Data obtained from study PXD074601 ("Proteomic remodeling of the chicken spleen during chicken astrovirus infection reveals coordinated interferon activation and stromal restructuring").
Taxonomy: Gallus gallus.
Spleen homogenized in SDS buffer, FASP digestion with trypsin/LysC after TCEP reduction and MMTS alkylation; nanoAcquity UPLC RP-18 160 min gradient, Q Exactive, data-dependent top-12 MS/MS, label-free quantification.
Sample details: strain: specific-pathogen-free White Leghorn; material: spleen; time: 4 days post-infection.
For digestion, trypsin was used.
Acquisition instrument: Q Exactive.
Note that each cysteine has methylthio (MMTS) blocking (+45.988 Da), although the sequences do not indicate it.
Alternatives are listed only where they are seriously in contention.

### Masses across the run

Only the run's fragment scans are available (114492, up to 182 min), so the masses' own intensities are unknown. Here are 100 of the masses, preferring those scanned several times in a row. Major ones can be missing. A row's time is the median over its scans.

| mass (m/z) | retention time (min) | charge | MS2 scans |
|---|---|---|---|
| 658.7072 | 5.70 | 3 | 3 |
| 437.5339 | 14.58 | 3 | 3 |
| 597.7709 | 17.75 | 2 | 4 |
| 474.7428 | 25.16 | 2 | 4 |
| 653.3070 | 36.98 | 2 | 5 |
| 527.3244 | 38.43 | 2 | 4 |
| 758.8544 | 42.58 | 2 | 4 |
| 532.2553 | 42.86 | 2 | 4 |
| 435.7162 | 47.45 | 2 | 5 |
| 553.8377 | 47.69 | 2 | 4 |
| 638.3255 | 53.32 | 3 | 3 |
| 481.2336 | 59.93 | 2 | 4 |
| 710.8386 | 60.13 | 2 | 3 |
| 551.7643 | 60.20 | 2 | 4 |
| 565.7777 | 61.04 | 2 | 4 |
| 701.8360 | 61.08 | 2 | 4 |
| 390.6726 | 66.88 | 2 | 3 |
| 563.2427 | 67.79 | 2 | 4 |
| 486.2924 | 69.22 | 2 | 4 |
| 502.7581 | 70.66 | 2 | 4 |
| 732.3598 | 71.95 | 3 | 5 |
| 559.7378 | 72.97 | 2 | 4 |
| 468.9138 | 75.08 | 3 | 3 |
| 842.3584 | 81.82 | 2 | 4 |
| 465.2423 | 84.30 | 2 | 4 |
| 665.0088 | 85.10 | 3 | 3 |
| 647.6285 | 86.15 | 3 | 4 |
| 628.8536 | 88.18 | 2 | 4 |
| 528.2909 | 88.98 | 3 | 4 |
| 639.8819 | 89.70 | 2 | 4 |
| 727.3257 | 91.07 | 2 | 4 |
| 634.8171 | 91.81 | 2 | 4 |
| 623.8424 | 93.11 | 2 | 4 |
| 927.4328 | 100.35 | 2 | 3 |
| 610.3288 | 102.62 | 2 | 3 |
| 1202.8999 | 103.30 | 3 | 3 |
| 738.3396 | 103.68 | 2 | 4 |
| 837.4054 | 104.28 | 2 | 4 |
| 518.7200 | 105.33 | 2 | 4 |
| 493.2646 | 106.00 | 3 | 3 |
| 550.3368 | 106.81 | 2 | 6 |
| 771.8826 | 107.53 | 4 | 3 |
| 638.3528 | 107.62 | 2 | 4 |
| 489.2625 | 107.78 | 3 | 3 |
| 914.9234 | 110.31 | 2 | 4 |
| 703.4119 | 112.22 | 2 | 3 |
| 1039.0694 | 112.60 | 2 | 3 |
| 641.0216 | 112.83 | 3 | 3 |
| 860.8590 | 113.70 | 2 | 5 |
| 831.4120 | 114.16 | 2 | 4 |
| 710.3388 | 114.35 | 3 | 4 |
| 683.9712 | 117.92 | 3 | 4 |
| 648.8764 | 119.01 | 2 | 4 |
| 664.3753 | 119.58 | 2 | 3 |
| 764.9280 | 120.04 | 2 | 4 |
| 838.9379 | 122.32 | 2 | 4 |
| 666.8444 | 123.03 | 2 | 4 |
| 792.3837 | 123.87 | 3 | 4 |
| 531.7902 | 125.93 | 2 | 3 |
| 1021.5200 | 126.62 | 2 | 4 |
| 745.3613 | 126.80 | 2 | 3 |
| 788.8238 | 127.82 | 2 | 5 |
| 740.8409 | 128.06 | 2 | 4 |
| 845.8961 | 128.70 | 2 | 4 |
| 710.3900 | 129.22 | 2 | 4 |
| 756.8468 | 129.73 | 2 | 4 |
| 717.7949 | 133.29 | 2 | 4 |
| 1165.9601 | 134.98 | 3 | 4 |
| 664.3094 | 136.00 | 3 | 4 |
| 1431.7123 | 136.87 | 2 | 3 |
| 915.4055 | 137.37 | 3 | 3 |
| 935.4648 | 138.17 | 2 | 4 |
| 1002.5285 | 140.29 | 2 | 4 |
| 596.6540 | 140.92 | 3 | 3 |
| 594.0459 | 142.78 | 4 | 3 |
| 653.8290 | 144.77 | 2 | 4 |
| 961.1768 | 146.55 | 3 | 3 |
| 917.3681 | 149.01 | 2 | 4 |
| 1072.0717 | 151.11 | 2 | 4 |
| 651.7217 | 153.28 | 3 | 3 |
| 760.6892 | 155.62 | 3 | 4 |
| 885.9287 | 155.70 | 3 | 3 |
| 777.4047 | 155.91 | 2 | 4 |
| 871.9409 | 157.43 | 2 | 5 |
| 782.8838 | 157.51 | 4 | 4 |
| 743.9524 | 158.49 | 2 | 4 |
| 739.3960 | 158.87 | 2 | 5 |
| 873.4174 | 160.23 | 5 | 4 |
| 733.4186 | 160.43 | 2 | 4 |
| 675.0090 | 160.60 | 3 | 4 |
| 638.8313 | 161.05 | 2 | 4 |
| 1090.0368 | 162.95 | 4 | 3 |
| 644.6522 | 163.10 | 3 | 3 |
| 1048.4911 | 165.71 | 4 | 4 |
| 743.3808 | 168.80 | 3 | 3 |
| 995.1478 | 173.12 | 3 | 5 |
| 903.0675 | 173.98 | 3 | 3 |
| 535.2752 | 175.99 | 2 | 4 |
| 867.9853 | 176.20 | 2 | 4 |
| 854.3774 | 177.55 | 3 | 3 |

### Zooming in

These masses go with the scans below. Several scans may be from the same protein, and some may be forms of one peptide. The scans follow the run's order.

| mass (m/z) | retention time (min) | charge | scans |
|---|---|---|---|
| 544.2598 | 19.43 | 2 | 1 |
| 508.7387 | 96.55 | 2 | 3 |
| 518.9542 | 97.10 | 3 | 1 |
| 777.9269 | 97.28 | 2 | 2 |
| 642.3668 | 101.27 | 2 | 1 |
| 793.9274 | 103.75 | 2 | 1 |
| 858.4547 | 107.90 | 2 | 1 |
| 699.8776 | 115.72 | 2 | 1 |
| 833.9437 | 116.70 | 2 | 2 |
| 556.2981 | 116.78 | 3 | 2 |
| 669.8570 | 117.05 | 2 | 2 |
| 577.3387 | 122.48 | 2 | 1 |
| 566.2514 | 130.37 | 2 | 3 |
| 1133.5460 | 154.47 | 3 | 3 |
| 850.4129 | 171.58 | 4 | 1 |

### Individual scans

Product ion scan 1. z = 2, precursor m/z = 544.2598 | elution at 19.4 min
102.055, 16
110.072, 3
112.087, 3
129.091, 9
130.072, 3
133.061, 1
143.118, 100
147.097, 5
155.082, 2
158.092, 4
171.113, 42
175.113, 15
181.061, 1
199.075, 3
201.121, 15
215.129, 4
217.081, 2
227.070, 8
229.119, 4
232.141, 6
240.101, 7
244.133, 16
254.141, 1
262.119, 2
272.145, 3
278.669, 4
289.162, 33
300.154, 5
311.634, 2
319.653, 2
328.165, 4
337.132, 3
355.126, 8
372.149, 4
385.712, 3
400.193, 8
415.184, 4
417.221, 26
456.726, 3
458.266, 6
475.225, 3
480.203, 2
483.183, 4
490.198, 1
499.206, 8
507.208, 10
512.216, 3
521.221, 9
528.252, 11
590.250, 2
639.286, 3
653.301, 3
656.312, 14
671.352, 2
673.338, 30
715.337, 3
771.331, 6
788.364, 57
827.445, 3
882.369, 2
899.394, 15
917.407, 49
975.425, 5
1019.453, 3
Peak identities:
mz,ion
232.141,y2
289.162,y3
417.221,y4
673.338,y6
788.364,y7
917.407,y8
171.113,b2
300.154,b3
415.184,b4
158.092,y1-NH3
400.193,y4-NH3
528.252,y5-NH3
656.312,y6-NH3
771.331,y7-NH3
899.394,y8-H2O
143.118,a2
372.149,int DQQ
102.055,immonium E
112.087,immonium R-NH3
Suggested sequence: GLEDQQQGGR
Certainty: confident, 99%
Protein: DnaJ homolog subfamily C member 10 (DNAJC10, A0A8V0ZPK3)

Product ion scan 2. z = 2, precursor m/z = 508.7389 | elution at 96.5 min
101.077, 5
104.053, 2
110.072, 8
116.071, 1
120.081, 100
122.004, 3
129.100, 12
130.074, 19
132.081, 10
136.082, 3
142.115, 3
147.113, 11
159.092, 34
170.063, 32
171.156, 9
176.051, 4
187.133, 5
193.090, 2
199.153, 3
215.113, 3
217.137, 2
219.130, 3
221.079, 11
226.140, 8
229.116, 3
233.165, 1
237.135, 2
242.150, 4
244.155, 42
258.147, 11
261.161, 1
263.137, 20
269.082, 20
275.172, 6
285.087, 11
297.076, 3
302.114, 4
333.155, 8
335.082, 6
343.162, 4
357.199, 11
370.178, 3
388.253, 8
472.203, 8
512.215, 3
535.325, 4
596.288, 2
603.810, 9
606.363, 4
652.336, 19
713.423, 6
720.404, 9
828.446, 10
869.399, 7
Peak identities:
mz,ion
147.113,y1
275.172,y2
388.253,y3
535.325,y4
606.363,y5
720.404,y6
869.399,y7
297.076,b2
258.147,y2-NH3
269.082,a2
333.155,int NAF
120.081,immonium F
Suggested sequence: FCNAFLQK
Certainty: confident, 98%
Protein: Endoplasmic reticulum protein 27 (LOC107048995, A0A8V0YG28)

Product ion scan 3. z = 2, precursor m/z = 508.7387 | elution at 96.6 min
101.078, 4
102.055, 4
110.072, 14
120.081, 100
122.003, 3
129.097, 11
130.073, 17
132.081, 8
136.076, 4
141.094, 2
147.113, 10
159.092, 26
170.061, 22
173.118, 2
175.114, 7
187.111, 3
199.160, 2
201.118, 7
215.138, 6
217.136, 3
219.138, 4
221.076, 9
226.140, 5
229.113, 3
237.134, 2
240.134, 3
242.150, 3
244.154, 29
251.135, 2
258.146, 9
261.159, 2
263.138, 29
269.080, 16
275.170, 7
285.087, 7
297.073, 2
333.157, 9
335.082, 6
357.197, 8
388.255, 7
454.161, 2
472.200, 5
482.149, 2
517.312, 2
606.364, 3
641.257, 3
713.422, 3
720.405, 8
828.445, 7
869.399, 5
Same precursor as scan 2 and at about the same time. Shared peaks include that scan's b2, y1, y2, y3, y5, y6 and y7.
Peak identities:
mz,ion
147.113,y1
275.170,y2
388.255,y3
606.364,y5
720.405,y6
869.399,y7
297.073,b2
482.149,b4
258.146,y2-NH3
517.312,y4-H2O
269.080,a2
454.161,a4
333.157,int NAF
335.082,int CNA
120.081,immonium F
Suggested sequence: FCNAFLQK
Certainty: fairly confident, 95%
Protein: Endoplasmic reticulum protein 27 (LOC107048995, A0A8V0YG28)

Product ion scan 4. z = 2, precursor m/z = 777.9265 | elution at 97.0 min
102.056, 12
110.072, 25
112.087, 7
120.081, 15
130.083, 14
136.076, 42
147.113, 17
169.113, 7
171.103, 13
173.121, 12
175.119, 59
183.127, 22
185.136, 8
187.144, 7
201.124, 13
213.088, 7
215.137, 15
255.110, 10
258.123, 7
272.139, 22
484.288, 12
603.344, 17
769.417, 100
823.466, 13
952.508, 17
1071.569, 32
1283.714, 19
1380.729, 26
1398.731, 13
Peak identities:
mz,ion
175.119,y1
603.344,y5
1071.569,y9
1283.714,y11
1398.731,y12
272.139,b2
484.288,b4
823.466,b7
952.508,b8
1380.729,b12
255.110,b2-NH3
769.417,prec-NH3^2
201.124,int SI
102.056,immonium E
112.087,immonium R-NH3
Suggested sequence: RDVLPLEEVSIER
Certainty: confident, 99%
Protein: Endoplasmic reticulum protein 27 (LOC107048995, A0A8V0YG28)

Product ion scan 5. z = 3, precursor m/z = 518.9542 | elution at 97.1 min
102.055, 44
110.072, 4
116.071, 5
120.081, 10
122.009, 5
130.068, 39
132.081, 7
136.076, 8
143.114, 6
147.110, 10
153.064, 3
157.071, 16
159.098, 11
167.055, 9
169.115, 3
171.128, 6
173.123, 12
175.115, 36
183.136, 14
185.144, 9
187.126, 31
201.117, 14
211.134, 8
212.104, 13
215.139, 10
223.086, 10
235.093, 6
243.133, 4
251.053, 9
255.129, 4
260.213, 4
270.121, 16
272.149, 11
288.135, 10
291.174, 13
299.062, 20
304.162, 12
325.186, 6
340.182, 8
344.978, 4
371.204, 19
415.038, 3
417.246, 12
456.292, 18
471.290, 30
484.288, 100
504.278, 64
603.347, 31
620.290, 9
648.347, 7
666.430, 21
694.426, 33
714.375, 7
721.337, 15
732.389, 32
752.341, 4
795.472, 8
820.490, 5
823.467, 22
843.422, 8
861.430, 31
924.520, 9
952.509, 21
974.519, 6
Same neutral mass as scan 4, at another charge and at about the same time. Shared peaks include scan 4's b4, b7, b8 and y5.
Peak identities:
mz,ion
304.162,y2
417.246,y3
504.278,y4
603.347,y5
732.389,y6
861.430,y7
974.519,y8
371.204,b3
484.288,b4
291.174,b5^2
694.426,b6
823.467,b7
952.509,b8
714.375,y6-H2O
843.422,y7-H2O
456.292,a4
666.430,a6
795.472,a7
924.520,a8
215.139,int LE-CO
243.133,int LE
102.055,immonium E
Suggested sequence: RDVLPLEEVSIER
Certainty: confident, 99%
Protein: Endoplasmic reticulum protein 27 (LOC107048995, A0A8V0YG28)

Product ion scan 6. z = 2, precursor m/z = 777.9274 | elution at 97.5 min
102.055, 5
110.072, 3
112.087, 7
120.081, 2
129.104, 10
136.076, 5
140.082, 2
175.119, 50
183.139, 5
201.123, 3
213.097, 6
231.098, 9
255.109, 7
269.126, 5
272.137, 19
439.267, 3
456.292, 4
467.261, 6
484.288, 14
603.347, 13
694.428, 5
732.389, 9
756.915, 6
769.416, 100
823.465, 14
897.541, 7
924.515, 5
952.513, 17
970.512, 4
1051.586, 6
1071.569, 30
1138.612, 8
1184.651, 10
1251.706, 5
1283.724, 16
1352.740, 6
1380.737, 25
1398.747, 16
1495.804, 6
Same neutral mass as scan 5, at another charge and at about the same time. Recurring here: that scan's b4, b6, b7, b8, y5 and y6.
Peak identities:
mz,ion
175.119,y1
603.347,y5
732.389,y6
1071.569,y9
1184.651,y10
1283.724,y11
1398.747,y12
272.137,b2
484.288,b4
694.428,b6
823.465,b7
952.513,b8
1051.586,b9
1138.612,b10
1251.706,b11
1380.737,b12
255.109,b2-NH3
467.261,b4-NH3
456.292,a4
924.515,a8
1352.740,a12
769.416,prec-NH3^2
201.123,int SI
102.055,immonium E
112.087,immonium R-NH3
Suggested sequence: RDVLPLEEVSIER
Certainty: confident, 99%
Protein: Endoplasmic reticulum protein 27 (LOC107048995, A0A8V0YG28)

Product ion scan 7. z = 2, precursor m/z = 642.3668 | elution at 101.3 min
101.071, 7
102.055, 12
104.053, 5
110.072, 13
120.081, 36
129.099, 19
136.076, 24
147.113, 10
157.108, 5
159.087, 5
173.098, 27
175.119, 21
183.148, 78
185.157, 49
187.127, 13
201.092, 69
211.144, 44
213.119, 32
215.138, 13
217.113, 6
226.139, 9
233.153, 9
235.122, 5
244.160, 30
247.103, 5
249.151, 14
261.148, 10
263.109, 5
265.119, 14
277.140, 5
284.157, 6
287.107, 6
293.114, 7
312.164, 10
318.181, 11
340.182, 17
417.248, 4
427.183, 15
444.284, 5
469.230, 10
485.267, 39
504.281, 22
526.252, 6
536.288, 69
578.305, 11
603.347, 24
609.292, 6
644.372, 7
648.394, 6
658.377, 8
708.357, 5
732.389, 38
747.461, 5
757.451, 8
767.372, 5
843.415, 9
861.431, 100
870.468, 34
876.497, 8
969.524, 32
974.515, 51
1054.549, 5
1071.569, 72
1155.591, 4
Against scan 4, this peptide measures about 271.12 Da lighter. Recurring here: that scan's y1, y5 and y9.
Peak identities:
mz,ion
175.119,y1
417.248,y3
504.281,y4
603.347,y5
732.389,y6
861.431,y7
974.515,y8
1071.569,y9
536.288,y9^2
157.108,y1-H2O
843.415,y7-H2O
1054.549,y9-NH3
469.230,int PLEE
102.055,immonium E
Suggested sequence: VLPLEEVSIER
Certainty: confident, 99%
Protein: Endoplasmic reticulum protein 27 (LOC107048995, A0A8V0YG28)

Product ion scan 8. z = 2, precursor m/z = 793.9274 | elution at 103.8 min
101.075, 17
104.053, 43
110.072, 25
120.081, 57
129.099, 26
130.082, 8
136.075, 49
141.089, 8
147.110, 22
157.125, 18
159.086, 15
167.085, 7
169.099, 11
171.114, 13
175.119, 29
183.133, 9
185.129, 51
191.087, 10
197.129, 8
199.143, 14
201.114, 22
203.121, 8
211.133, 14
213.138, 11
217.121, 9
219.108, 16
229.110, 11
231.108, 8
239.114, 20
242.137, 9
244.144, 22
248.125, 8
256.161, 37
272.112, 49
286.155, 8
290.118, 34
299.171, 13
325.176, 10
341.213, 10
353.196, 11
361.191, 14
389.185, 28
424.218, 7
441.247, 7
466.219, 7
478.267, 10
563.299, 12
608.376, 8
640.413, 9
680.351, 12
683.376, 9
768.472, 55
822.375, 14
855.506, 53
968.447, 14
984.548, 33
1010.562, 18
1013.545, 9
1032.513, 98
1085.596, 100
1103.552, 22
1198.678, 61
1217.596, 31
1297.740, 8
Peak identities:
mz,ion
175.119,y1
768.472,y7
855.506,y8
984.548,y9
1085.596,y10
1198.678,y11
1297.740,y12
290.118,b3
389.185,b4
361.191,a4
104.053,immonium M
Suggested sequence: ASMVITESPAALQLR
Certainty: fairly confident, 90%
Protein: Stomatin (STOM, E1BTV1)

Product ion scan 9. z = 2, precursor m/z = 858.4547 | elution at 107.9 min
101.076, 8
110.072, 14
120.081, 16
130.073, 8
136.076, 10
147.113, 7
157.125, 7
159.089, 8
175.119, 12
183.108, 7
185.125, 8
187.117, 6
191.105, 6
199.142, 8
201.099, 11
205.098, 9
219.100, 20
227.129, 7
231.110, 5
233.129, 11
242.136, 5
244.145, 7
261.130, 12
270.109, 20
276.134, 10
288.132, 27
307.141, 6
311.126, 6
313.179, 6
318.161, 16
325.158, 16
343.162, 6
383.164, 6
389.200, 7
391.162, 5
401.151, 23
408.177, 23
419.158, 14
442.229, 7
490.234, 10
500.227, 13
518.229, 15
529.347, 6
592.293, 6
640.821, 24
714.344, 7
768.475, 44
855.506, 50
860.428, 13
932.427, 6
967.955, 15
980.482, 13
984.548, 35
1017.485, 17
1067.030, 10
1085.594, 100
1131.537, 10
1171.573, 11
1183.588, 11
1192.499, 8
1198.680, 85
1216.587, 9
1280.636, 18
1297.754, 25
Against scan 8, the neutral mass is about 129.05 Da heavier. The peaks in common include scan 8's y1, y7, y8, y9, y10, y11 and y12. Moved by the same mass: scan 8's b4 to 518.229 (b5 here).
Peak identities:
mz,ion
175.119,y1
529.347,y4
768.475,y7
855.506,y8
984.548,y9
1085.594,y10
1198.680,y11
1297.754,y12
419.158,b4
518.229,b5
270.109,b3-H2O
401.151,b4-H2O
714.344,b7-H2O
391.162,a4
490.234,a5
Suggested sequence: EASMVITESPAALQLR
Certainty: confident, 99%
Protein: Stomatin (STOM, E1BTV1)

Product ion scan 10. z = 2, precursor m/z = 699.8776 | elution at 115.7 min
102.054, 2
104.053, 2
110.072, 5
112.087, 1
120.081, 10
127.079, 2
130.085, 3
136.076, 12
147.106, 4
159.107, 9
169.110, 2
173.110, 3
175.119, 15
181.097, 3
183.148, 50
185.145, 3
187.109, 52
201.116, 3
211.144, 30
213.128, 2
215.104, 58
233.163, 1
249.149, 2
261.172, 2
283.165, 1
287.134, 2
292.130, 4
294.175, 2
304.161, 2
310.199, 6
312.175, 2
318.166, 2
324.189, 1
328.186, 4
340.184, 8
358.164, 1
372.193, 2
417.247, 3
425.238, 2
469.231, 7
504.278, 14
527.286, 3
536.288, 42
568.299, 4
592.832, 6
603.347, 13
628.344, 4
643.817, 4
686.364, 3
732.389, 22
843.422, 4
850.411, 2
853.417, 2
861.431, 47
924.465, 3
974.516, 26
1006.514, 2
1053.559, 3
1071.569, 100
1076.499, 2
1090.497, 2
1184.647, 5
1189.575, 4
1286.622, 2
Against scan 7, this peptide measures about 115.02 Da heavier. The peaks in common include that scan's y3, y4, y5, y6, y7, y8, y9 and y9^2.
Peak identities:
mz,ion
175.119,y1
304.161,y2
417.247,y3
504.278,y4
603.347,y5
732.389,y6
861.431,y7
974.516,y8
1071.569,y9
536.288,y9^2
1184.647,y10
592.832,y10^2
215.104,b2
328.186,b3
425.238,b4
287.134,y2-NH3
843.422,y7-H2O
1053.559,y9-H2O
527.286,y9-H2O^2
187.109,a2
183.148,int LP-CO
211.144,int LP
340.184,int PLE
469.231,int PLEE
568.299,int PLEEV
102.054,immonium E
112.087,immonium R-NH3
Suggested sequence: DVLPLEEVSIER
Certainty: confident, 99%
Protein: Endoplasmic reticulum protein 27 (LOC107048995, A0A8V0YG28)

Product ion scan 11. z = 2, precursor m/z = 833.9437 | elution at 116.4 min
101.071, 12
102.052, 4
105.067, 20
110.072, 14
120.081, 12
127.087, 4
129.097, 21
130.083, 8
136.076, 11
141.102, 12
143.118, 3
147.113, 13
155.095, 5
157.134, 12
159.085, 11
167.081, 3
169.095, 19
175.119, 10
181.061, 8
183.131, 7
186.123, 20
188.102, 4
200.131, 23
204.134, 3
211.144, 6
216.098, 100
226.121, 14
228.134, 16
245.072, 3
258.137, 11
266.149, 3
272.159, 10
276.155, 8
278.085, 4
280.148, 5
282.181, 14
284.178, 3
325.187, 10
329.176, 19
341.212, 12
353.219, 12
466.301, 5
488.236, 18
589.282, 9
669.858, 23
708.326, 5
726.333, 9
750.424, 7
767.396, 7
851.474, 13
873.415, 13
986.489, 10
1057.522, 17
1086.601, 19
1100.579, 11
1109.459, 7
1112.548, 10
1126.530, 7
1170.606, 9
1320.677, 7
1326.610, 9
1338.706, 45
Peak identities:
mz,ion
147.113,y1
276.155,y2
488.236,y4
589.282,y5
726.333,y6
873.415,y7
986.489,y8
1057.522,y9
1170.606,y10
1338.706,y12
669.858,y12^2
216.098,b2
708.326,y6-H2O
188.102,a2
211.144,int LP
282.181,int LPA
353.219,int PALA
466.301,int PALAI
101.071,immonium Q
110.072,immonium H
120.081,immonium F
Suggested sequence: SQLPALAIFHTPDEK
Certainty: confident, 99%
Protein: Endoplasmic reticulum protein 27 (LOC107048995, A0A8V0YG28)

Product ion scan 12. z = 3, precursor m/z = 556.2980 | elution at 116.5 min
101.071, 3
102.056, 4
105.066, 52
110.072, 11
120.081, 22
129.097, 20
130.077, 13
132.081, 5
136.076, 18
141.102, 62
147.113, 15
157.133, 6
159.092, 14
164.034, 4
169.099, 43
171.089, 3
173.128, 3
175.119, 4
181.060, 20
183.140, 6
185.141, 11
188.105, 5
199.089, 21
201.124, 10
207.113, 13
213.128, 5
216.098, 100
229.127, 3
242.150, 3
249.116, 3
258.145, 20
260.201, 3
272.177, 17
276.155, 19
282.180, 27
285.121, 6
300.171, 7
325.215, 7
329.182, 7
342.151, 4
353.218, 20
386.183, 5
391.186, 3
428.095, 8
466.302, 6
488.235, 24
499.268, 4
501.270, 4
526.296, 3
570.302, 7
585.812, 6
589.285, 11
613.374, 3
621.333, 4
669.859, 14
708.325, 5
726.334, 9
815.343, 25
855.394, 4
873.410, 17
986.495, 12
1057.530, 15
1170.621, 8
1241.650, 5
Same neutral mass as scan 11, at another charge and at about the same time. The peaks in common include scan 11's y4, y5, y6, y7, y8, y9, y10 and y12^2.
Peak identities:
mz,ion
147.113,y1
276.155,y2
391.186,y3
488.235,y4
589.285,y5
726.334,y6
873.410,y7
986.495,y8
1057.530,y9
1170.621,y10
585.812,y10^2
1241.650,y11
621.333,y11^2
669.859,y12^2
216.098,b2
329.182,b3
258.145,y2-H2O
708.325,y6-H2O
855.394,y7-H2O
188.105,a2
282.180,int LPA
353.218,int PALA
386.183,int FHT
466.302,int PALAI
499.268,int IFHT
613.374,int PALAIF
101.071,immonium Q
102.056,immonium E
110.072,immonium H
120.081,immonium F
Suggested sequence: SQLPALAIFHTPDEK
Certainty: confident, 99%
Protein: Endoplasmic reticulum protein 27 (LOC107048995, A0A8V0YG28)

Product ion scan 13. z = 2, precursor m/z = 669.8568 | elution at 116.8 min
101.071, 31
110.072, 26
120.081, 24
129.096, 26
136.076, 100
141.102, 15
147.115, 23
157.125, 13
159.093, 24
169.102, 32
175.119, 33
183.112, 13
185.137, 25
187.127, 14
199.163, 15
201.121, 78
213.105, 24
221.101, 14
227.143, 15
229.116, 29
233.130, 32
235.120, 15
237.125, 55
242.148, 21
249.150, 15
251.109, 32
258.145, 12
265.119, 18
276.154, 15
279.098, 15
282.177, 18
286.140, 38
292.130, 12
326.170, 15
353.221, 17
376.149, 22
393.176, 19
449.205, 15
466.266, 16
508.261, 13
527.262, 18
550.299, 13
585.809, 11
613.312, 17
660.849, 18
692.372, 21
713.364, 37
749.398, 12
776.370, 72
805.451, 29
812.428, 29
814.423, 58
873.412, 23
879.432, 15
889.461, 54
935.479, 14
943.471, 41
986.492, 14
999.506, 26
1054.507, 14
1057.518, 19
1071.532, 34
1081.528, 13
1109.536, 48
Compared with scan 12, this peptide measures about 328.17 Da lighter. Shared peaks include scan 12's y1, y2, y7, y8, y9 and y10^2.
Peak identities:
mz,ion
147.115,y1
276.154,y2
873.412,y7
986.492,y8
1057.518,y9
585.809,y10^2
282.177,b3
353.221,b4
258.145,y2-H2O
141.102,a2
660.849,prec-H2O^2
110.072,immonium H
120.081,immonium F
Suggested sequence: PALAIFHTPDEK
Certainty: tentative, 50%
Protein: Endoplasmic reticulum protein 27 (LOC107048995, A0A8V0YG28), if the peptide is right

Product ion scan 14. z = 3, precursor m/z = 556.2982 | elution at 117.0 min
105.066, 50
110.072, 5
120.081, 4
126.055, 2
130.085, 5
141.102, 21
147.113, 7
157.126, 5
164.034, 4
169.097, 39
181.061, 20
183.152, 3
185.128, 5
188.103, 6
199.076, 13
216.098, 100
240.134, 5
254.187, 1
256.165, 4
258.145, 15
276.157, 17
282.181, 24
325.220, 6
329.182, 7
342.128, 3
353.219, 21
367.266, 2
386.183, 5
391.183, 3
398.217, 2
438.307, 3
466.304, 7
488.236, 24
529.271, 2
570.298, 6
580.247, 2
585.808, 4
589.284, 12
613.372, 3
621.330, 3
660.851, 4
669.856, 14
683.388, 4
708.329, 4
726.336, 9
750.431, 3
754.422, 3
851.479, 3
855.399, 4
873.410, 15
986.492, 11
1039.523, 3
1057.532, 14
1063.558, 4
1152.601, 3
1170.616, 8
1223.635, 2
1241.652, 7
Same neutral mass as scan 11, at another charge. Recurring here: that scan's y4, y5, y6, y7, y8, y9, y10 and y12^2.
Peak identities:
mz,ion
147.113,y1
276.157,y2
391.183,y3
488.236,y4
589.284,y5
726.336,y6
873.410,y7
986.492,y8
1057.532,y9
529.271,y9^2
1170.616,y10
585.808,y10^2
1241.652,y11
621.330,y11^2
669.856,y12^2
216.098,b2
329.182,b3
130.085,y1-NH3
258.145,y2-H2O
708.329,y6-H2O
855.399,y7-H2O
1039.523,y9-H2O
1152.601,y10-H2O
1223.635,y11-H2O
660.851,y12-H2O^2
188.103,a2
141.102,int PA-CO
169.097,int PA
185.128,int AL
256.165,int ALA
282.181,int LPA
342.128,int PDE
353.219,int PALA
386.183,int FHT
398.217,int IFH
466.304,int PALAI
613.372,int PALAIF
110.072,immonium H
120.081,immonium F
Suggested sequence: SQLPALAIFHTPDEK
Certainty: confident, 99%
Protein: Endoplasmic reticulum protein 27 (LOC107048995, A0A8V0YG28)

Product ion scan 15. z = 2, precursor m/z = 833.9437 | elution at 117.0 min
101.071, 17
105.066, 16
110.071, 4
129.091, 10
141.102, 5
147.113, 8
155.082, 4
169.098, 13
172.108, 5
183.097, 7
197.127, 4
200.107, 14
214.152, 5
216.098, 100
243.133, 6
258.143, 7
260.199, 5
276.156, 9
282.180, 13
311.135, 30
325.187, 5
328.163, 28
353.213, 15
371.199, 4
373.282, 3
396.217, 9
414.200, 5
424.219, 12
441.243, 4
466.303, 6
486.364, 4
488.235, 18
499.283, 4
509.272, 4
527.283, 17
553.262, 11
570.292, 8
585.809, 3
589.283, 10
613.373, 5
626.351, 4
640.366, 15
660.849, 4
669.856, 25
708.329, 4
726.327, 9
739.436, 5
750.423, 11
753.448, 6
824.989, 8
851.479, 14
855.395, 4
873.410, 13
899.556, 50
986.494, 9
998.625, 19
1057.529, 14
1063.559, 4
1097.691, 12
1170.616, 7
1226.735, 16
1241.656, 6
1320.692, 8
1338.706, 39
Same precursor as scan 11. Shared peaks include that scan's y4, y5, y7, y8, y9, y10, y12 and y12^2.
Peak identities:
mz,ion
147.113,y1
276.156,y2
488.235,y4
589.283,y5
873.410,y7
986.494,y8
1057.529,y9
1170.616,y10
585.809,y10^2
1241.656,y11
1338.706,y12
669.856,y12^2
216.098,b2
258.143,y2-H2O
708.329,y6-H2O
855.395,y7-H2O
1320.692,y12-H2O
660.849,y12-H2O^2
282.180,int LPA
466.303,int PALAI
613.373,int PALAIF
101.071,immonium Q
110.071,immonium H
Suggested sequence: SQLPALAIFHTPDEK
Certainty: confident, 99%
Protein: Endoplasmic reticulum protein 27 (LOC107048995, A0A8V0YG28)
Probable co-eluting peptide: QAQIEVVPSASALIIK (2+), giving b3 328.163, y3 373.282, b4 441.243, y4 486.364, b5 570.292, y9 899.556, y10 998.625, y11 1097.691, y12 1226.735

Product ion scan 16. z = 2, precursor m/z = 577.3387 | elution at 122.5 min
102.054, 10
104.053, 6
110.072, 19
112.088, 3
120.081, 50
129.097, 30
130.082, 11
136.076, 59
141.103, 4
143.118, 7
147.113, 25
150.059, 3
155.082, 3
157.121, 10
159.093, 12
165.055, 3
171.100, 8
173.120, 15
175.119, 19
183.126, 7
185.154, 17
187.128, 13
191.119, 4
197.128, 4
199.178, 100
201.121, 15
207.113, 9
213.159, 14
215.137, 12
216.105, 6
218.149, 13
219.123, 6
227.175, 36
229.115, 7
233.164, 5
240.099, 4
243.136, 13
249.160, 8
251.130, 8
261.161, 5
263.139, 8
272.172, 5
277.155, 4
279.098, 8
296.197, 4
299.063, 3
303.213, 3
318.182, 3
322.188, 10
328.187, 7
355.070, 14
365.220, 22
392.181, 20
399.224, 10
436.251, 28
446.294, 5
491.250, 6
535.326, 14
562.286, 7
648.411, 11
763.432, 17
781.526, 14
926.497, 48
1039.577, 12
Peak identities:
mz,ion
147.113,y1
218.149,y2
365.220,y3
436.251,y4
535.326,y5
648.411,y6
763.432,y7
926.497,y8
1039.577,y9
227.175,b2
201.121,y2-NH3
199.178,a2
213.159,int IV
249.160,int LY-CO
277.155,int LY
279.098,int YD
318.182,int VAF
328.187,int DIV
392.181,int LYD
399.224,int DIVA
491.250,int YDIV
120.081,immonium F
136.076,immonium Y
Suggested sequence: ILYDIVAFAK via the M+1 peak
Certainty: confident, 99%
Protein: DnaJ homolog subfamily C member 10 (DNAJC10, A0A8V0ZPK3)

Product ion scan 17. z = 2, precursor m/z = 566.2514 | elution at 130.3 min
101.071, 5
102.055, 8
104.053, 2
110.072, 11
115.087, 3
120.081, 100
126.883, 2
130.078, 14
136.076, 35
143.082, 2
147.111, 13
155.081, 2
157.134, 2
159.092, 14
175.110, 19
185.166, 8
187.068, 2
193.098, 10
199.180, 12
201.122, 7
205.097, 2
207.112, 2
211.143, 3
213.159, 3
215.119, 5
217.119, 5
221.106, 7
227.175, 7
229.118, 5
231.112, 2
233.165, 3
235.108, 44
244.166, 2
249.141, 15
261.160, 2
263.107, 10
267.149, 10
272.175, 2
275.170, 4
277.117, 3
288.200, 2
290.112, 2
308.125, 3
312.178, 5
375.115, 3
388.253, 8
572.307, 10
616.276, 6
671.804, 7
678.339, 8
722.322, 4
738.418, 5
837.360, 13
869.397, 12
Compared with scan 2, this peptide measures about 115.02 Da heavier. The peaks in common include scan 2's y1, y2, y3 and y7.
Peak identities:
mz,ion
147.111,y1
275.170,y2
388.253,y3
869.397,y7
263.107,b2
235.108,a2
101.071,immonium Q
120.081,immonium F
Suggested sequence: DFCNAFLQK
Certainty: fairly confident, 95%
Protein: Endoplasmic reticulum protein 27 (LOC107048995, A0A8V0YG28)

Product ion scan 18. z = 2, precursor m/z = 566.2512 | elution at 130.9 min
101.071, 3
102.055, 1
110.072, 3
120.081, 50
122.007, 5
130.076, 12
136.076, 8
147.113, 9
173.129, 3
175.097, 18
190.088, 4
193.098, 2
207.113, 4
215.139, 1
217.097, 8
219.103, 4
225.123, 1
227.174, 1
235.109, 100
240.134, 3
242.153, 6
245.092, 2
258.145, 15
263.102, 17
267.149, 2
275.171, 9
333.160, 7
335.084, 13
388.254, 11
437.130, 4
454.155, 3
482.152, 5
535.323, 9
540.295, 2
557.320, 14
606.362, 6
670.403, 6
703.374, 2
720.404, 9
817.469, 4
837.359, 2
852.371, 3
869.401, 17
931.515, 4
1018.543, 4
Same precursor as scan 17. Recurring here: scan 17's b2, y1, y2, y3 and y7.
Peak identities:
mz,ion
147.113,y1
275.171,y2
388.254,y3
535.323,y4
606.362,y5
720.404,y6
869.401,y7
263.102,b2
258.145,y2-NH3
703.374,y6-NH3
852.371,y7-NH3
245.092,b2-H2O
235.109,a2
335.084,int CNA
482.152,int FCNA
101.071,immonium Q
120.081,immonium F
Suggested sequence: DFCNAFLQK
Certainty: confident, 99%
Protein: Endoplasmic reticulum protein 27 (LOC107048995, A0A8V0YG28)

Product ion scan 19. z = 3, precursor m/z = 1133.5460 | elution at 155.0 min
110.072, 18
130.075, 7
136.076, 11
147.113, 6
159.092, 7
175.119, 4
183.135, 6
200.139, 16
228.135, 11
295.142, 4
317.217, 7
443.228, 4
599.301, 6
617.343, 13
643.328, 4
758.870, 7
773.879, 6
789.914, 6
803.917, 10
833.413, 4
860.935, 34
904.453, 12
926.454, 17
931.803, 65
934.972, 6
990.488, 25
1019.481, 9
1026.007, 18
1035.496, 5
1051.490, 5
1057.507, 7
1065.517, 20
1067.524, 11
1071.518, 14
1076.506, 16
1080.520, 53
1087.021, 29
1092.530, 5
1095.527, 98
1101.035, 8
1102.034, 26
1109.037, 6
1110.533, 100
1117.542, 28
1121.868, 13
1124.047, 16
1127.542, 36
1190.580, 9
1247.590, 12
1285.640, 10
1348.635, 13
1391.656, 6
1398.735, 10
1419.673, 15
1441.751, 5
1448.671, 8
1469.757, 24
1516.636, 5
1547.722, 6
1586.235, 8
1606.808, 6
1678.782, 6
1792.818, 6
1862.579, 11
Peak identities:
mz,ion
147.113,y1
317.217,y3
617.343,y5
833.413,y7
904.453,y8
1019.481,y9
1247.590,y11
1348.635,y12
1419.673,y13
1547.722,y14
1678.782,y15
1792.818,y16
1057.507,y19^2
1586.235,y28^2
1095.527,y29^3
228.135,b2
443.228,b4
1285.640,b11
643.328,b11^2
1398.735,b12
1469.757,b13
1606.808,b14
803.917,b14^2
860.935,b15^2
926.454,b16^2
990.488,b17^2
1026.007,b18^2
1076.506,b19^2
1190.580,b21^2
1391.656,b25^2
1448.671,b26^2
1067.524,b19-H2O^2
1124.047,b20-H2O^2
200.139,a2
1127.542,prec-H2O^3
110.072,immonium H
159.092,immonium W
Suggested sequence: NLSQILSDREEIAHNMQATLDDATDNWGIK
Certainty: confident, 99%
Protein: Stomatin (STOM, E1BTV1)

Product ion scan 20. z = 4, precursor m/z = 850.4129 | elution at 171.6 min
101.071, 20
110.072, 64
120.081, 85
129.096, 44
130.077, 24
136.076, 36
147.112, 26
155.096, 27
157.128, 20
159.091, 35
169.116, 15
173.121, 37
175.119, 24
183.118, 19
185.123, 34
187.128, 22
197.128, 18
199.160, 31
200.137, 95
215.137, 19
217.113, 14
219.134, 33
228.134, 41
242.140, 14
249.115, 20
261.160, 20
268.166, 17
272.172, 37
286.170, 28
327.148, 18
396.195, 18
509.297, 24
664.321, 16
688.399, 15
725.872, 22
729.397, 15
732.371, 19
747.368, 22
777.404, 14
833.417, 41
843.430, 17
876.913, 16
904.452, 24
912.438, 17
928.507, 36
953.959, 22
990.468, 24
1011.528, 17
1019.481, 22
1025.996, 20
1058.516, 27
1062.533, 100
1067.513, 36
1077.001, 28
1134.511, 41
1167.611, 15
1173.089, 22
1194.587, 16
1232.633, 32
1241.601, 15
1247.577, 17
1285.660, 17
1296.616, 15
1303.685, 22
The same neutral mass as scan 19, in a different charge state, but 17 min later. The peaks in common include scan 19's b11, b17^2, b18^2, y1, y7, y8, y9 and y11.
Peak identities:
mz,ion
147.112,y1
732.371,y6
833.417,y7
904.452,y8
1019.481,y9
1134.511,y10
1247.577,y11
228.134,b2
1285.660,b11
990.468,b17^2
1025.996,b18^2
1067.513,b19-H2O^2
200.137,a2
101.071,immonium Q
110.072,immonium H
159.091,immonium W
Suggested sequence: NLSQILSDREEIAHNMQATLDDATDNWGIK
Certainty: fairly confident, 90%
Protein: Stomatin (STOM, E1BTV1)

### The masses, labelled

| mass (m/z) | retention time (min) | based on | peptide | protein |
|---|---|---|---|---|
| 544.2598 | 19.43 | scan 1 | GLEDQQQGGR | DNAJC10 |
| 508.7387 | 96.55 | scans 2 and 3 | FCNAFLQK | Endoplasmic reticulum protein 27 (A0A8V0YG28) |
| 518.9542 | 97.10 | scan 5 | RDVLPLEEVSIER | Endoplasmic reticulum protein 27 (A0A8V0YG28) |
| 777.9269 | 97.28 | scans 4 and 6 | RDVLPLEEVSIER | Endoplasmic reticulum protein 27 (A0A8V0YG28) |
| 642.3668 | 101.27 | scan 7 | VLPLEEVSIER | Endoplasmic reticulum protein 27 (A0A8V0YG28) |
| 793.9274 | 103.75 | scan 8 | ASMVITESPAALQLR | STOM |
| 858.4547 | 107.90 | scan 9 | EASMVITESPAALQLR | STOM |
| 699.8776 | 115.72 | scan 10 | DVLPLEEVSIER | Endoplasmic reticulum protein 27 (A0A8V0YG28) |
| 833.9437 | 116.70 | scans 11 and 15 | SQLPALAIFHTPDEK | Endoplasmic reticulum protein 27 (A0A8V0YG28) |
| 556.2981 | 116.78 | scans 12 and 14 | SQLPALAIFHTPDEK | Endoplasmic reticulum protein 27 (A0A8V0YG28) |
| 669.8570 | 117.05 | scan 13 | PALAIFHTPDEK (uncertain) | Endoplasmic reticulum protein 27 (A0A8V0YG28), if the peptide is right |
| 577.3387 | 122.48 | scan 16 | ILYDIVAFAK via the M+1 peak | DNAJC10 |
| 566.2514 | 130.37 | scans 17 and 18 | DFCNAFLQK | Endoplasmic reticulum protein 27 (A0A8V0YG28) |
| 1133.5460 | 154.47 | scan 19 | NLSQILSDREEIAHNMQATLDDATDNWGIK | STOM |
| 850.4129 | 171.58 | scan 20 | NLSQILSDREEIAHNMQATLDDATDNWGIK | STOM |

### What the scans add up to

- Scans 1 and 16: 2 peptides of DnaJ homolog subfamily C member 10 (DNAJC10, A0A8V0ZPK3). These scans cover residues 102-111 and 451-460 of its 809 residues.
- Scans 2, 3, 4, 5, 6, 7, 10, 11, 12, 14, 15, 17 and 18: 6 peptides of Endoplasmic reticulum protein 27 (LOC107048995, A0A8V0YG28). These scans cover residues 225-252 and 255-263 of its 280 residues. Scan 13 may belong here too.
- Scans 8, 9, 19 and 20: 3 peptides of Stomatin (STOM, E1BTV1). These scans cover residues 156-185 and 233-248 of its 281 residues.